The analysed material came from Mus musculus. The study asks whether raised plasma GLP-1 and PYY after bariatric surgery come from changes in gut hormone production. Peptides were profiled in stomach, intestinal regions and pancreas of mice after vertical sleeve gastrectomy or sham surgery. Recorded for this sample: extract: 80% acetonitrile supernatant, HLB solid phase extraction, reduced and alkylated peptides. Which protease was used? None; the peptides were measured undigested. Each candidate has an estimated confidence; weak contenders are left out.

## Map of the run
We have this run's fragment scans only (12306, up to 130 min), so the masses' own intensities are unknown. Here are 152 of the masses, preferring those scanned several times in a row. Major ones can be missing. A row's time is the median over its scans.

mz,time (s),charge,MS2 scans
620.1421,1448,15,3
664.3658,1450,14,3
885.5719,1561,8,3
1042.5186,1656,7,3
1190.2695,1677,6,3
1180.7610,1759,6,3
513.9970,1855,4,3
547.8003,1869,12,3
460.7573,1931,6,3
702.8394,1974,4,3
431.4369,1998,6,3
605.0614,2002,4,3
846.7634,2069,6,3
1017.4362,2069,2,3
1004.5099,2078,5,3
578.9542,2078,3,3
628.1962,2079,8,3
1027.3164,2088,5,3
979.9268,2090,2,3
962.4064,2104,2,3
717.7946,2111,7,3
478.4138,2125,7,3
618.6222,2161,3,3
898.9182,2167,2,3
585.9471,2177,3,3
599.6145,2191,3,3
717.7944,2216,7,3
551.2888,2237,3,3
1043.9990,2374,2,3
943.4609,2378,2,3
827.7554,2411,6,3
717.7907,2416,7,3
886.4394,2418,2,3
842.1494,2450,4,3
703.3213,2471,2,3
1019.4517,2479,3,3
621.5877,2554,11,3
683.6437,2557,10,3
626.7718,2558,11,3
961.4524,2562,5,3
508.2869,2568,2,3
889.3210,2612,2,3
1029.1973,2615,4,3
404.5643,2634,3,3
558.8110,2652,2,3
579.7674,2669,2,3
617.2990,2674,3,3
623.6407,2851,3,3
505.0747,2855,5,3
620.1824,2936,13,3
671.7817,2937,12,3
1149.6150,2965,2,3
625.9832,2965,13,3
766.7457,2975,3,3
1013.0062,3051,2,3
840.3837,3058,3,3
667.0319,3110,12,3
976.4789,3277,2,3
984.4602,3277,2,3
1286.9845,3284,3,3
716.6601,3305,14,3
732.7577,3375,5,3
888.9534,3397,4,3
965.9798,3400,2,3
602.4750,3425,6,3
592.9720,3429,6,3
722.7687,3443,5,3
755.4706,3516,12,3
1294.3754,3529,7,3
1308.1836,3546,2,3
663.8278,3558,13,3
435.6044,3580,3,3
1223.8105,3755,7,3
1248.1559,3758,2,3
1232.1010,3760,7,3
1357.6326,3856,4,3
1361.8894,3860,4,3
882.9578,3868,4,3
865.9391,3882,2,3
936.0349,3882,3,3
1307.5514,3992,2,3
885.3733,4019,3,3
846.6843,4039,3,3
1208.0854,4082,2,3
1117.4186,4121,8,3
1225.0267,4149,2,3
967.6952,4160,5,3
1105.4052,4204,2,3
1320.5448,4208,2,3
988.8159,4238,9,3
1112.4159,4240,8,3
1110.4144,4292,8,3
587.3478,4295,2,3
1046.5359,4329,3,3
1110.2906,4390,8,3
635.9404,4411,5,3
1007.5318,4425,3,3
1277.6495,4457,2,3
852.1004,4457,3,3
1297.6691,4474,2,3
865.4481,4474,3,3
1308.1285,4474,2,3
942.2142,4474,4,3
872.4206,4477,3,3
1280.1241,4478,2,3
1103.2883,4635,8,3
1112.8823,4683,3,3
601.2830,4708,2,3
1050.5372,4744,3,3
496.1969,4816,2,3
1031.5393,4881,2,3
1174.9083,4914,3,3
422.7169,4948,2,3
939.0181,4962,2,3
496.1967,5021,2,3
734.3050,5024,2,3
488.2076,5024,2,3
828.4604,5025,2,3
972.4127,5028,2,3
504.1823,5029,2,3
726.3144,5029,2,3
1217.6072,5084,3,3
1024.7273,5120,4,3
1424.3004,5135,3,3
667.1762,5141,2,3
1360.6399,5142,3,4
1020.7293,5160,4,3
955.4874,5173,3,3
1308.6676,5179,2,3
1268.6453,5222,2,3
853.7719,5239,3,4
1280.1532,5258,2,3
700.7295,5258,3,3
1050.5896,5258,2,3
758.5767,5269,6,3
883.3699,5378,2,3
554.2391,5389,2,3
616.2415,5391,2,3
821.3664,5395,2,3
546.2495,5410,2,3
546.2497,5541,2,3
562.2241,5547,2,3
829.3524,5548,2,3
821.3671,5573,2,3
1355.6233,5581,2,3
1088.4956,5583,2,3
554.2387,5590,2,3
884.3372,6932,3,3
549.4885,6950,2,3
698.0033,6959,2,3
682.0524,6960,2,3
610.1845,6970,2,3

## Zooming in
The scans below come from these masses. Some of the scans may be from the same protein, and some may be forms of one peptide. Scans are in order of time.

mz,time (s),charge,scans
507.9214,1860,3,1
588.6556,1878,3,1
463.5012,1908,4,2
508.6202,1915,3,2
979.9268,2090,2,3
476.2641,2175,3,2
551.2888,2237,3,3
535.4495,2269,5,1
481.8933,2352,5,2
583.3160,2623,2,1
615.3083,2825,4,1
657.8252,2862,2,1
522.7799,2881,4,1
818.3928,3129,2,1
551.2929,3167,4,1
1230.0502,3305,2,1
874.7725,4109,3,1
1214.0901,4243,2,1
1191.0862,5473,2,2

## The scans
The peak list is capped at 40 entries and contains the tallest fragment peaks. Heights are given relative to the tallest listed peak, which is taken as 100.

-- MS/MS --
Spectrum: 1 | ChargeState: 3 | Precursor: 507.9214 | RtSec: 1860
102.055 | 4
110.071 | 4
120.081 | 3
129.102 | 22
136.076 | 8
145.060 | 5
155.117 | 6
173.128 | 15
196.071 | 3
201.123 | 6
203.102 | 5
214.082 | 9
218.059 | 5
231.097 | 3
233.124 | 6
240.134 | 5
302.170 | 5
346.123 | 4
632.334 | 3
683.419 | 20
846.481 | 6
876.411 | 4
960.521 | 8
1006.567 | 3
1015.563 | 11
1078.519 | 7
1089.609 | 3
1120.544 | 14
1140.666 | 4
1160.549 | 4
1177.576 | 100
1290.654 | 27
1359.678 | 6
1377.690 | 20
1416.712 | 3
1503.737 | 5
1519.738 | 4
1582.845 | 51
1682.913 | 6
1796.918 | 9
Interpreted peaks: 302.17 is y3+ +PSV | 683.42 is y6+ +PRK | 846.48 is y7+ +Y | 960.52 is y8+ +N | 1120.54 is y9+ +C[Carbamidomethyl] | 1177.58 is y10+ +G | 1290.65 is y11+ +L | 1377.69 is y12+ +S | 145.06 is b2+ +GS | 1160.55 is y10-NH3+ | 1359.68 is y12-H2O+ | 214.08 is b3-H2O+ | 173.13 is internal SL-CO | 201.12 is internal SL | 218.06 is internal GC[Carbamidomethyl] | 136.08 is imm Y
First choice: GSSLGC[Carbamidomethyl]NYPRKPSV (near certain, 99%)

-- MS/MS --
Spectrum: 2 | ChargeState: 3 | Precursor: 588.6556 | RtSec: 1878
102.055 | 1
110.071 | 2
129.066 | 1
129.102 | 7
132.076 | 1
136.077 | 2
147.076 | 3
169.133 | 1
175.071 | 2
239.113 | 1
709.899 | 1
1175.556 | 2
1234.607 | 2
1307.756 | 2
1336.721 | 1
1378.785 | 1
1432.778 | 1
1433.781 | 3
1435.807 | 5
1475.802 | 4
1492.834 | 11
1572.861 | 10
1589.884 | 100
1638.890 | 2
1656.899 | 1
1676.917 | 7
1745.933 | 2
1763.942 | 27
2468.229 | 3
Interpreted peaks: 1307.76 is y11+ | 1378.79 is y12+ +A | 1435.81 is y13+ +G | 1492.83 is y14+ +G | 1589.88 is y15+ +P | 1676.92 is y16+ +S | 175.07 is b2+ +SS | 709.90 is y13-NH3++ | 1475.80 is y14-NH3+ | 1572.86 is y15-NH3+ | 147.08 is a2+ | 1763.94 is precursor+ | 129.07 is internal GA | 136.08 is imm Y
First choice: SSPGGAYVTRSSAVRLR (very likely, 90%)

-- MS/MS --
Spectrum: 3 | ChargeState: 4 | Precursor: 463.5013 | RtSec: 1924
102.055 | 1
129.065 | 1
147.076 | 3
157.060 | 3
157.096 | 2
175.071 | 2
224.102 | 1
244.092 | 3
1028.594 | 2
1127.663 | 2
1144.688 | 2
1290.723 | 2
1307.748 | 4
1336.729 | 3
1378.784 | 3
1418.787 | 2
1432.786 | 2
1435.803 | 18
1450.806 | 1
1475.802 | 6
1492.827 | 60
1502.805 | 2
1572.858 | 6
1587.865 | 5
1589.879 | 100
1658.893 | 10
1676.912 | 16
Compared with scan 2, the neutral mass is about 87.03 Da heavier. Shared peaks include that scan's b2+, y11+, y12+, y13+, y14+, y15+ and y16+.
Interpreted peaks: 1144.69 is y10+ | 1307.75 is y11+ +Y | 1378.78 is y12+ +A | 1435.80 is y13+ +G | 1492.83 is y14+ +G | 1589.88 is y15+ +P | 1676.91 is y16+ +S | 175.07 is b2+ +SS | 1028.59 is y9-NH3+ | 1127.66 is y10-NH3+ | 1290.72 is y11-NH3+ | 1418.79 is y13-NH3+ | 1475.80 is y14-NH3+ | 1572.86 is y15-NH3+ | 1658.89 is y16-H2O+ | 157.06 is b2-H2O+ | 244.09 is b3-H2O+ | 147.08 is a2+ | 129.07 is internal GA
First choice: SSSPGGAYVTRSSAVRLR (very likely, 90%)

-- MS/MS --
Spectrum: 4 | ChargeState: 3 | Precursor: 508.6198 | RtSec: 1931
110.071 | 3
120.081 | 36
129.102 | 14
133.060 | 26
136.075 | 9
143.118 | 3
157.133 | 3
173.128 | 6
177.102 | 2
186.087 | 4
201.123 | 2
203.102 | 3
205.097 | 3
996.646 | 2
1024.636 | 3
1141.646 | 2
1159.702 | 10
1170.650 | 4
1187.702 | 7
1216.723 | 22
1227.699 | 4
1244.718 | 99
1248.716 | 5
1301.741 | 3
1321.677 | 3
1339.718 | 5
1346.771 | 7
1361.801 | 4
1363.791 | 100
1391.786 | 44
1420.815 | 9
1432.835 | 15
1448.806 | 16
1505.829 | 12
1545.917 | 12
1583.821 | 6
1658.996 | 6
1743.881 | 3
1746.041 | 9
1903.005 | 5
Interpreted peaks: 133.06 is y2+ +GG | 1339.72 is y12+ | 1024.64 is b9+ | 1187.70 is b10+ +Y | 1244.72 is b11+ +G | 1391.79 is b12+ +F | 1448.81 is b13+ +G | 1227.70 is b11-NH3+ | 157.13 is a2+ | 1159.70 is a10+ | 1216.72 is a11+ | 1363.79 is a12+ | 1420.82 is a13+ | 177.10 is internal GF-CO | 186.09 is internal QG | 205.10 is internal GF | 120.08 is imm F | 136.08 is imm Y
First choice: ALKRQGRTLYGFGG (very likely, 90%)

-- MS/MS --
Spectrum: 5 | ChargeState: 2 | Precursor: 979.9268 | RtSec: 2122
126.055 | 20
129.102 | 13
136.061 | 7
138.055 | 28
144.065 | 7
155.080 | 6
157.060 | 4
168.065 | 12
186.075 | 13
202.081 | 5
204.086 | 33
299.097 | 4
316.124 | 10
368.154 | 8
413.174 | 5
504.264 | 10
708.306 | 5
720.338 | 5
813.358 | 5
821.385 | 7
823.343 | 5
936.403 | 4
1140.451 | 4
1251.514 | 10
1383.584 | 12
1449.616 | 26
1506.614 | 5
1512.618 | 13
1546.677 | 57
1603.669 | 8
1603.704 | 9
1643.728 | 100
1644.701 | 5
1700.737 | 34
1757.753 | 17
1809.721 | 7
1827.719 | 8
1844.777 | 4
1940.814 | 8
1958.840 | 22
Interpreted peaks: 1546.68 is y13+ | 1643.73 is y14+ +P | 1700.74 is y15+ +G | 1757.75 is y16+ +G | 1844.78 is y17+ +S | 202.08 is b3+ +GGS | 316.12 is b5+ +GG | 413.17 is b6+ +P | 813.36 is y14-H2O++ | 1958.84 is precursor+ | 155.08 is internal GP
First choice: GGSGGPARC[Carbamidomethyl]PLC[Carbamidomethyl]QEPFPDG (toss-up, 55%)

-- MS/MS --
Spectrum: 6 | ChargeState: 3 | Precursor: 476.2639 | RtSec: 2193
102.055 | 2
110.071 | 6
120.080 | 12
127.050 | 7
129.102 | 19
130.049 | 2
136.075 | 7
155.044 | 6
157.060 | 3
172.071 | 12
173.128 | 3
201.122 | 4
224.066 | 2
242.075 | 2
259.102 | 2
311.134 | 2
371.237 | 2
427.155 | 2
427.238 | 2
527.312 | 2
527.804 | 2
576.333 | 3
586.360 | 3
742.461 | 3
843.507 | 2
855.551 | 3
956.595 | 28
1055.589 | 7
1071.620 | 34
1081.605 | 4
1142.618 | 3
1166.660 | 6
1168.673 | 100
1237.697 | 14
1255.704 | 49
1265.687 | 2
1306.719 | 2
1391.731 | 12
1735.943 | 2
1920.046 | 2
Interpreted peaks: 586.36 is y5+ | 742.46 is y6+ +R | 855.55 is y7+ +L | 956.60 is y8+ +T | 1071.62 is y9+ +D | 1168.67 is y10+ +P | 1255.70 is y11+ +S | 172.07 is b2+ +GN | 259.10 is b3+ +S | 527.31 is y9-H2O++ | 527.80 is y9-NH3++ | 576.33 is y10-NH3++ | 1237.70 is y11-H2O+ | 155.04 is b2-NH3+ | 242.08 is b3-NH3+ | 371.24 is internal TLR
First choice: GNSPDTLRQGRLL (near certain, 99%)

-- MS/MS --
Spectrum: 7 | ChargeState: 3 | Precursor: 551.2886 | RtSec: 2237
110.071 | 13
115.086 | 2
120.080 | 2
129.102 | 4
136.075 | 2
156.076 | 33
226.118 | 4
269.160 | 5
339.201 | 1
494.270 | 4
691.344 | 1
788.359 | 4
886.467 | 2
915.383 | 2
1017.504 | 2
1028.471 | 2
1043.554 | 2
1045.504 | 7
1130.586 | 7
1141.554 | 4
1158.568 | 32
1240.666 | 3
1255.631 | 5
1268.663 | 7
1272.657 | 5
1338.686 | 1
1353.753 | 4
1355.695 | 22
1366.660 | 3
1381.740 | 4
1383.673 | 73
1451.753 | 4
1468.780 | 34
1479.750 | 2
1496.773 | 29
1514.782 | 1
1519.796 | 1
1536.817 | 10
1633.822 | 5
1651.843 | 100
Interpreted peaks: 156.08 is y1+ +H | 269.16 is y2+ +I | 494.27 is y4+ +PQ | 1536.82 is y14+ | 788.36 is b7+ | 1045.50 is b10+ +SGL | 1255.63 is b12+ +LP | 1496.77 is b14+ +QI | 1519.80 is y14-NH3+ | 915.38 is b9-NH3+ | 1028.47 is b10-NH3+ | 1141.55 is b11-NH3+ | 1366.66 is b13-NH3+ | 1479.75 is b14-NH3+ | 1017.50 is a10+ | 1468.78 is a14+ | 1651.84 is precursor+ | 226.12 is internal PQ | 339.20 is internal LPQ | 110.07 is imm H
First choice: DRSASRDSGLLPQIH (near certain, 99%)

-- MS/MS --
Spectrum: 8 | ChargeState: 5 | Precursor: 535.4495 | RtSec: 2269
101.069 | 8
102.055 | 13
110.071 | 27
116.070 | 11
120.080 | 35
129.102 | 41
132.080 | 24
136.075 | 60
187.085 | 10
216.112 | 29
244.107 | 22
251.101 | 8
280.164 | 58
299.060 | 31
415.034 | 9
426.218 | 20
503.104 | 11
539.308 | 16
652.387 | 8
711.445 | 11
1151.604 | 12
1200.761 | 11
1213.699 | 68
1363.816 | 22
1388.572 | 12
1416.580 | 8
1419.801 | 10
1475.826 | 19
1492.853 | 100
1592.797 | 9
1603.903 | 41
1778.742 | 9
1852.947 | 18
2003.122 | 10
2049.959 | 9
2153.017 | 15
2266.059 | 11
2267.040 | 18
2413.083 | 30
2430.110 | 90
Interpreted peaks: 426.22 is y3+ +HRN | 539.31 is y4+ +I | 652.39 is y5+ +I | 1151.60 is y9+ | 2153.02 is y17+ | 2267.04 is y18+ +N | 2430.11 is y19+ +Y | 244.11 is b2+ +GW | 2413.08 is y19-NH3+ | 216.11 is a2+ | 110.07 is imm H | 136.08 is imm Y
First choice: GWYNYRHQADAC[Carbamidomethyl]HAYQIIHRN (very likely, 90%)

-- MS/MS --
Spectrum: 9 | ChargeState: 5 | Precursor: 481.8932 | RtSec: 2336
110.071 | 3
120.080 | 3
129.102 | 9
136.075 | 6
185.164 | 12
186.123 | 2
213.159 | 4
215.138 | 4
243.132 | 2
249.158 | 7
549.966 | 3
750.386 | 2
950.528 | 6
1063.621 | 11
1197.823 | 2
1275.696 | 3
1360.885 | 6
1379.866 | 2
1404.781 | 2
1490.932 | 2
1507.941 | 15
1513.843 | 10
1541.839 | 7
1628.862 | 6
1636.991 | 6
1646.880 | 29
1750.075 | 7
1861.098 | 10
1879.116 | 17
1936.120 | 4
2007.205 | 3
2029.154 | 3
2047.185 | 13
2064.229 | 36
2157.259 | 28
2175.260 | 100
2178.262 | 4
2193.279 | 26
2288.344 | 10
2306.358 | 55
Interpreted peaks: 1197.82 is y10+ | 1360.89 is y11+ +Y | 1507.94 is y12+ +F | 1636.99 is y13+ +E | 1750.08 is y14+ +L | 1879.12 is y15+ +E | 2007.21 is y16+ +K | 2064.23 is y17+ +G | 2193.28 is y18+ +E | 2306.36 is y19+ +L | 213.16 is b2+ +VL | 129.10 is y1-H2O+ | 186.12 is y2-H2O+ | 1490.93 is y12-NH3+ | 1861.10 is y15-H2O+ | 2047.19 is y17-NH3+ | 2175.26 is y18-H2O+ | 2288.34 is y19-H2O+ | 185.16 is a2+ | 215.14 is internal LE-CO | 243.13 is internal LE | 120.08 is imm F | 136.08 is imm Y
First choice: VLEGKELEFYLRKIKARKGK (near certain, 99%)

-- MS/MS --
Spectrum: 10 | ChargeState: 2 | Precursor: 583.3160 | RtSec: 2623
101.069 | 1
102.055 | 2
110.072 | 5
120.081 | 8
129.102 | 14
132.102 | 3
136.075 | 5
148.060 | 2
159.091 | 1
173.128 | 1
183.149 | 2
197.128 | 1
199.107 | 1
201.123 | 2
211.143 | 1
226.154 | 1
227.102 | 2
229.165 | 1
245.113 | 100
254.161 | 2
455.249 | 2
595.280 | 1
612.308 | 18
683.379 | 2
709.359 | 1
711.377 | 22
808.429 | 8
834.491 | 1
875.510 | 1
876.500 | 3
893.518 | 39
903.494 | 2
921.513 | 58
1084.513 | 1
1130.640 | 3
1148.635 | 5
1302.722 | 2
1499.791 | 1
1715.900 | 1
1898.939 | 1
Interpreted peaks: 148.06 is y1+ +E | 245.11 is y2+ +P | 455.25 is y4+ +PL | 254.16 is b2+ +RP | 612.31 is b6+ | 711.38 is b7+ +V | 808.43 is b8+ +P | 921.51 is b9+ +L | 227.10 is y2-H2O+ | 595.28 is b6-NH3+ | 903.49 is b9-H2O+ | 683.38 is a7+ | 893.52 is a9+ | 183.15 is internal PL-CO | 197.13 is internal VP | 211.14 is internal PL | 102.06 is imm E
First choice: RPGSVDVPLPE (very likely, 95%)

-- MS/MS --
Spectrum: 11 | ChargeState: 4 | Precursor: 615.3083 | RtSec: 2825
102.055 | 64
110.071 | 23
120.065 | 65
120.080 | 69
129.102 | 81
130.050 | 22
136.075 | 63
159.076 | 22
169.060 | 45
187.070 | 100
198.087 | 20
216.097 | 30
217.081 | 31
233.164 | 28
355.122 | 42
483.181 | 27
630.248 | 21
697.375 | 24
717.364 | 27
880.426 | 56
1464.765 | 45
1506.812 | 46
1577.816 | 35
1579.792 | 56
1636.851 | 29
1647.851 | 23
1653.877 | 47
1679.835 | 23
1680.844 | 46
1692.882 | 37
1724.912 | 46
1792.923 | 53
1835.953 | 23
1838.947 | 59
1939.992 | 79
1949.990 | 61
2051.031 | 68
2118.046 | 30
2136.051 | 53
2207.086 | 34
Interpreted peaks: 120.07 is y1+ +T | 187.07 is b2+ +EG | 217.08 is y2-NH3+ | 1679.84 is y15-H2O+ | 1680.84 is y15-NH3+ | 1792.92 is y16-H2O+ | 1939.99 is y17-H2O+ | 169.06 is b2-H2O+ | 355.12 is b4-H2O+ | 483.18 is b5-H2O+ | 630.25 is b6-H2O+ | 1647.85 is b15-H2O+ | 2136.05 is b19-H2O+ | 2207.09 is b20-H2O+ | 102.06 is a1+ | 159.08 is a2+ | 216.10 is a3+ | 110.07 is imm H | 120.08 is imm F | 136.08 is imm Y
First choice: EGGEQFIDAAKIIRHPNYNANT (toss-up, 60%)

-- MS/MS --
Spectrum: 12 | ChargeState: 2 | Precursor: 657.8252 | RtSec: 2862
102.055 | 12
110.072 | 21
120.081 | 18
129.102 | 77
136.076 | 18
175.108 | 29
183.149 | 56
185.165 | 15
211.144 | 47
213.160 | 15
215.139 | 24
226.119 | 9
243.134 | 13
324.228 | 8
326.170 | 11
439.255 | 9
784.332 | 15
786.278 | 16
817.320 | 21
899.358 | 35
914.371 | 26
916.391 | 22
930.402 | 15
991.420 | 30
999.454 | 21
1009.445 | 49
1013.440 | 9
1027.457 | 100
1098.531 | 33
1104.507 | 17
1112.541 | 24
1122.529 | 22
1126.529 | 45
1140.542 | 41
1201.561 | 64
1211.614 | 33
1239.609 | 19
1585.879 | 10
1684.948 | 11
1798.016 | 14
Interpreted peaks: 175.11 is y2+ +VG | 991.42 is y9+ | 1104.51 is y10+ +L | 1201.56 is y11+ +P | 211.14 is b2+ +LP | 324.23 is b3+ +L | 439.26 is b4+ +D | 784.33 is b7+ +DDD | 899.36 is b8+ +D | 1027.46 is b9+ +K | 1140.54 is b10+ +I | 1239.61 is b11+ +V | 1009.45 is b9-H2O+ | 1122.53 is b10-H2O+ | 183.15 is a2+ | 1112.54 is a10+ | 1211.61 is a11+ | 185.17 is internal IV-CO | 213.16 is internal IV | 326.17 is internal PLD
First choice: LPLDDDDDKIVG (near certain, 99%)

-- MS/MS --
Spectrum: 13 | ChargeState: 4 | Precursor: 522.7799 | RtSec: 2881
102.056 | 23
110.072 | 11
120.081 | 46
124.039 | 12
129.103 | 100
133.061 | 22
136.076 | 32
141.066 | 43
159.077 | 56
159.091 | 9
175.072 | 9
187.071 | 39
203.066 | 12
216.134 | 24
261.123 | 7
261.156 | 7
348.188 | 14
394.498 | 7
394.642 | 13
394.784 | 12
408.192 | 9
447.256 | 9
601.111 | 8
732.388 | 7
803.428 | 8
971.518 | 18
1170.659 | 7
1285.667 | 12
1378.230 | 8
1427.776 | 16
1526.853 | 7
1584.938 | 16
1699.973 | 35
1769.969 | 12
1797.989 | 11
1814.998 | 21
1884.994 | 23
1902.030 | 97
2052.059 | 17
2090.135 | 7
Interpreted peaks: 133.06 is y1+ +N | 261.16 is y2+ +K | 348.19 is y3+ +S | 447.26 is y4+ +V | 732.39 is y7+ +DGI | 803.43 is y8+ +A | 1584.94 is y15+ | 1699.97 is y16+ +D | 1815.00 is y17+ +D | 1902.03 is y18+ +S | 187.07 is b2+ +GE | 1285.67 is b12+ | 1884.99 is y18-NH3+ | 159.08 is a2+ | 175.07 is internal SD-CO | 203.07 is internal SD | 216.13 is internal SK | 102.06 is imm E
First choice: GESDDSILRLAKADGIVSKN (near certain, 99%)

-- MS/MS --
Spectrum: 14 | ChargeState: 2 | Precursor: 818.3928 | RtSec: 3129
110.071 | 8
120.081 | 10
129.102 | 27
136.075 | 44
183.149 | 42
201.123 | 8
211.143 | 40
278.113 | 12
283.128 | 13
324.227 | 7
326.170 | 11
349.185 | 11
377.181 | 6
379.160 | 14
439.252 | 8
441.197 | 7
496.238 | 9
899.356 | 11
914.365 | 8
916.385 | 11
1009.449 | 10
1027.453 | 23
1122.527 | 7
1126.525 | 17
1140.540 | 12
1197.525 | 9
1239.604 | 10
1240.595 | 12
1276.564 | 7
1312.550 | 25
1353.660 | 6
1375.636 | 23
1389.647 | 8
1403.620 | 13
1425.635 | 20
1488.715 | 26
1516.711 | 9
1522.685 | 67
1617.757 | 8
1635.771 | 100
Against scan 12, the neutral mass is about 321.14 Da heavier. Recurring here: scan 12's b2+, b3+, b4+, b8+, b9+, b10+ and b11+. Moved by the same mass: scan 12's y2+ to 496.24 (y5+ here), y9+ to 1312.55 (y12+ here), y10+ to 1425.64 (y13+ here), y11+ to 1522.69 (y14+ here).
Interpreted peaks: 283.13 is y2+ +YT | 496.24 is y5+ +VGG | 1197.53 is y11+ | 1312.55 is y12+ +D | 1425.64 is y13+ +L | 1522.69 is y14+ +P | 211.14 is b2+ +LP | 324.23 is b3+ +L | 439.25 is b4+ +D | 899.36 is b8+ | 1027.45 is b9+ +K | 1140.54 is b10+ +I | 1239.60 is b11+ +V | 1353.66 is b13+ +GG | 1516.71 is b14+ +Y | 379.16 is y4-H2O+ | 1009.45 is b9-H2O+ | 1122.53 is b10-H2O+ | 183.15 is a2+ | 1488.72 is a14+ | 1635.77 is precursor+ | 278.11 is internal GGY | 326.17 is internal PLD | 377.18 is internal VGGY | 441.20 is internal PLDD | 136.08 is imm Y
First choice: LPLDDDDDKIVGGYT (near certain, 99%)

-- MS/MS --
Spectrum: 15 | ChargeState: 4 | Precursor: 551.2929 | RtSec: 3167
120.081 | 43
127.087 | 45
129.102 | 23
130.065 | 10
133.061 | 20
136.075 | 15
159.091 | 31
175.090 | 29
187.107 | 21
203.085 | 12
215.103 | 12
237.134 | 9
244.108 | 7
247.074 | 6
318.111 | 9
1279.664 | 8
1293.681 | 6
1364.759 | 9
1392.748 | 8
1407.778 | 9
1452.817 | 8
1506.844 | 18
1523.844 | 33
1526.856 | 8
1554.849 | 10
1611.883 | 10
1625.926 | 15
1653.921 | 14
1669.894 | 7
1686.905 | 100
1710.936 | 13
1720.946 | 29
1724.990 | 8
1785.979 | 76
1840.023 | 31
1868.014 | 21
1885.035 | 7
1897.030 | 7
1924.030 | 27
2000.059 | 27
Interpreted peaks: 133.06 is y2+ +GG | 1452.82 is y13+ | 1523.84 is y14+ +A | 1686.91 is y15+ +Y | 1785.98 is y16+ +V | 1885.04 is y17+ +V | 2000.06 is y18+ +D | 203.09 is b2+ +AM | 318.11 is b3+ +D | 1669.89 is y15-NH3+ | 1868.01 is y17-NH3+ | 175.09 is a2+ | 187.11 is internal DV-CO | 215.10 is internal DV | 247.07 is internal MD | 120.08 is imm F | 136.08 is imm Y
First choice: AMDVVYALKRQGRTLYGFGG (very likely, 90%)

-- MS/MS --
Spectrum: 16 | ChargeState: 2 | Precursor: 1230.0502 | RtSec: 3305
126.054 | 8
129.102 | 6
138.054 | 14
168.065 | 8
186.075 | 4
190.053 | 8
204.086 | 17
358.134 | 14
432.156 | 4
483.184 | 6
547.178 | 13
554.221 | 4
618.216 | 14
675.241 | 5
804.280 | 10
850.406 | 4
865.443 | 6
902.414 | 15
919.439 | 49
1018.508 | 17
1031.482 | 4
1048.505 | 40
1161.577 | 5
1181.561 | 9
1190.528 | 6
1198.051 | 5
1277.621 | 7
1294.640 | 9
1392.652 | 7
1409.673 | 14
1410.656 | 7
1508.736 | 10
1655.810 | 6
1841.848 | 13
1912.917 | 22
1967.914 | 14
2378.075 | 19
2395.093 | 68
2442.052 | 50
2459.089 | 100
Interpreted peaks: 919.44 is y8+ | 1018.51 is y9+ +V | 1181.56 is y10+ +Y | 1294.64 is y11+ +L | 1409.67 is y12+ +D | 1508.74 is y13+ +V | 1655.81 is y14+ +F | 1841.85 is y16+ +GE | 1912.92 is y17+ +A | 190.05 is b1+ +[Acetyl]-M[Oxidation] | 432.16 is b3+ +QN | 547.18 is b4+ +D | 618.22 is b5+ +A | 675.24 is b6+ +G | 804.28 is b7+ +E | 902.41 is y8-NH3+ | 1277.62 is y11-NH3+ | 1392.65 is y12-NH3+ | 483.18 is b4-CH4SO+ | 554.22 is b5-CH4SO+ | 1198.05 is precursor-CH4SO++ | 2459.09 is precursor+ | 358.13 is internal QND
First choice: [Acetyl]-M[Oxidation]QNDAGEFVDLYVPRKC[Carbamidomethyl]SASN (near certain, 99%)

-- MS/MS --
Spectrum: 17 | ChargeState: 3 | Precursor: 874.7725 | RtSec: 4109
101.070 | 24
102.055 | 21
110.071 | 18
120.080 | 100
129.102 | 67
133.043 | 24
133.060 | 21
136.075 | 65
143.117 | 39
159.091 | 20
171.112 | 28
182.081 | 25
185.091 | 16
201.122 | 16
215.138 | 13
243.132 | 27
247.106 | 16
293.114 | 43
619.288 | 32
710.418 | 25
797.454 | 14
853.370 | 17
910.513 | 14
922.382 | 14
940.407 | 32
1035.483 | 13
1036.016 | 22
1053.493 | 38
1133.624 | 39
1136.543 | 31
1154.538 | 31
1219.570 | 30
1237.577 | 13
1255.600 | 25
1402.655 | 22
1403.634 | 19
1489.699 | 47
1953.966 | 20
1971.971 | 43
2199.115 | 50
Interpreted peaks: 182.08 is y1+ +Y | 1133.62 is y10+ | 619.29 is b5+ | 853.37 is b7+ +SF | 940.41 is b8+ +S | 1053.49 is b9+ +L | 1154.54 is b10+ +T | 1255.60 is b11+ +T | 1402.66 is b12+ +F | 1489.70 is b13+ +S | 1971.97 is b18+ | 1036.02 is b19++ +V | 2199.12 is b20+ +Q | 293.11 is y2-H2O+ | 1035.48 is b9-H2O+ | 1136.54 is b10-H2O+ | 1237.58 is b11-H2O+ | 1953.97 is b18-H2O+ | 185.09 is internal SP | 201.12 is internal SL | 215.14 is internal LT | 243.13 is internal IE | 101.07 is imm Q | 102.06 is imm E | 120.08 is imm F | 136.08 is imm Y
First choice: [Acetyl]-AERGYSFSLTTFSPSGKLVQIEY (near certain, 99%)

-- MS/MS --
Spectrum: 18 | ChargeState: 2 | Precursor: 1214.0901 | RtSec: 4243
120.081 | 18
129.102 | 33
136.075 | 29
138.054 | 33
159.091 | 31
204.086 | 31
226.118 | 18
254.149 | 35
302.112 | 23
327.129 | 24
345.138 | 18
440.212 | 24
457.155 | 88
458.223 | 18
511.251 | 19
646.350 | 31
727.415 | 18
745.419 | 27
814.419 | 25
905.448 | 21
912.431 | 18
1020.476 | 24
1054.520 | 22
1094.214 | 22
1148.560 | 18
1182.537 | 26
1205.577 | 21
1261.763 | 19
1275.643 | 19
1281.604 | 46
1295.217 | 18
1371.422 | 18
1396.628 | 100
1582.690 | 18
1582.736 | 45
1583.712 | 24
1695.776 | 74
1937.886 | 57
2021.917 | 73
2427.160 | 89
Interpreted peaks: 254.15 is b3+ +PGV | 646.35 is b6+ +YTK | 745.42 is b7+ +V | 905.45 is b8+ +C[Carbamidomethyl] | 1182.54 is b10+ +NY | 1281.60 is b11+ +V | 1396.63 is b12+ +D | 1582.74 is b13+ +W | 1695.78 is b14+ +I | 912.43 is b15++ +Q | 1020.48 is b17++ +DT | 727.42 is b7-H2O+ | 2021.92 is b17-H2O+ | 1205.58 is precursor-NH3++ | 2427.16 is precursor+ | 327.13 is internal QDT-H2O | 345.14 is internal QDT | 458.22 is internal IQDT | 136.08 is imm Y | 159.09 is imm W
First choice: PGVYTKVC[Carbamidomethyl]NYVDWIQDTIAAN (very likely, 90%)

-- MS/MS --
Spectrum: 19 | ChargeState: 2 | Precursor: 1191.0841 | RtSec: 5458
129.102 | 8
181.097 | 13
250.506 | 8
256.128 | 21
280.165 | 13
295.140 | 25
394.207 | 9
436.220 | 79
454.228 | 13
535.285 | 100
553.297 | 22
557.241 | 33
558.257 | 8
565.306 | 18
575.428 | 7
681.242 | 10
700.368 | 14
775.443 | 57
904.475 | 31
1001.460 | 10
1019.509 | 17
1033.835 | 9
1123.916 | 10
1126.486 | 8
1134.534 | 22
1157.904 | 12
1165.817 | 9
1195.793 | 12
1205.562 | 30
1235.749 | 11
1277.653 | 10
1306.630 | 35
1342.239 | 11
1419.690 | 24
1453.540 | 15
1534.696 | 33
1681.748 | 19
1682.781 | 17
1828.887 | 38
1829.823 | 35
Interpreted peaks: 565.31 is y5+ | 775.44 is y7+ +PL | 904.48 is y8+ +E | 1019.51 is y9+ +D | 1134.53 is y10+ +D | 1205.56 is y11+ +A | 1306.63 is y12+ +T | 1419.69 is y13+ +I | 1828.89 is y16+ +FFD | 256.13 is b2+ +[Acetyl]-VN | 454.23 is b4+ +PT | 553.30 is b5+ +V | 700.37 is b6+ +F | 436.22 is b4-H2O+ | 535.29 is b5-H2O+ | 394.21 is internal VFF
First choice: [Acetyl]-VNPTVFFDITADDEPLGRVSF (near certain, 99%)

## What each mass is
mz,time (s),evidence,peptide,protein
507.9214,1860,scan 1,GSSLGC[Carbamidomethyl]NYPRKPSV,Cela2a
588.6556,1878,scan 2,SSPGGAYVTRSSAVRLR,Vim
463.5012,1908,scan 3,SSSPGGAYVTRSSAVRLR,Vim
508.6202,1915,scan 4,ALKRQGRTLYGFGG,H4c1
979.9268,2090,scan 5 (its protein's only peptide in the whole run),GGSGGPARC[Carbamidomethyl]PLC[Carbamidomethyl]QEPFPDG (uncertain),"Trim47, if the peptide is right (rests on one peptide)"
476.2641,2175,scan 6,GNSPDTLRQGRLL,Cela2a
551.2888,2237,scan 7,DRSASRDSGLLPQIH,Cuzd1
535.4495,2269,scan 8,GWYNYRHQADAC[Carbamidomethyl]HAYQIIHRN,Lgmn
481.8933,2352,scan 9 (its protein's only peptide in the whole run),VLEGKELEFYLRKIKARKGK,Rps8 (rests on one peptide)
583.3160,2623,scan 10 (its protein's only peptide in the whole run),RPGSVDVPLPE,Gal (rests on one peptide)
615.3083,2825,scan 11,EGGEQFIDAAKIIRHPNYNANT (uncertain),"Prss3b, if the peptide is right"
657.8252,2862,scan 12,LPLDDDDDKIVG,Prss3b
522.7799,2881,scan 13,GESDDSILRLAKADGIVSKN,Rps21
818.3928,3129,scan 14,LPLDDDDDKIVGGYT,Prss3b
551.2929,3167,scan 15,AMDVVYALKRQGRTLYGFGG,H4c1
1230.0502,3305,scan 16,[Acetyl]-M[Oxidation]QNDAGEFVDLYVPRKC[Carbamidomethyl]SASN,Rps21
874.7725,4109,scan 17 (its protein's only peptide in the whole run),[Acetyl]-AERGYSFSLTTFSPSGKLVQIEY,Psma2 (rests on one peptide)
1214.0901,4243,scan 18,PGVYTKVC[Carbamidomethyl]NYVDWIQDTIAAN,Try5
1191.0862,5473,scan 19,[Acetyl]-VNPTVFFDITADDEPLGRVSF,Ppia

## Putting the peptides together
- Scans 1 and 6: 2 peptides of Chymotrypsin-like elastase family member 2A (Cela2a, P05208). These scans cover residues 169-181 and 240-253 of its 271 residues.
- Scans 2 and 3: 2 peptides of Vimentin (Vim, P20152). These scans cover residues 54-71 of its 466 residues.
- Scans 4 and 15: 2 peptides of Histone H4 (H4c1, P62806). These scans cover residues 84-103 of its 103 residues.
- Scans 12 and 14: 2 peptides of trypsin (Prss3b, Q9CPN9). These scans cover residues 16-30 of its 247 residues. Scan 11 may belong here too.
- Scans 13 and 16: 2 peptides of Small ribosomal subunit protein eS21 (Rps21, Q9CQR2). These scans cover residues 1-21 and 63-82 of its 83 residues.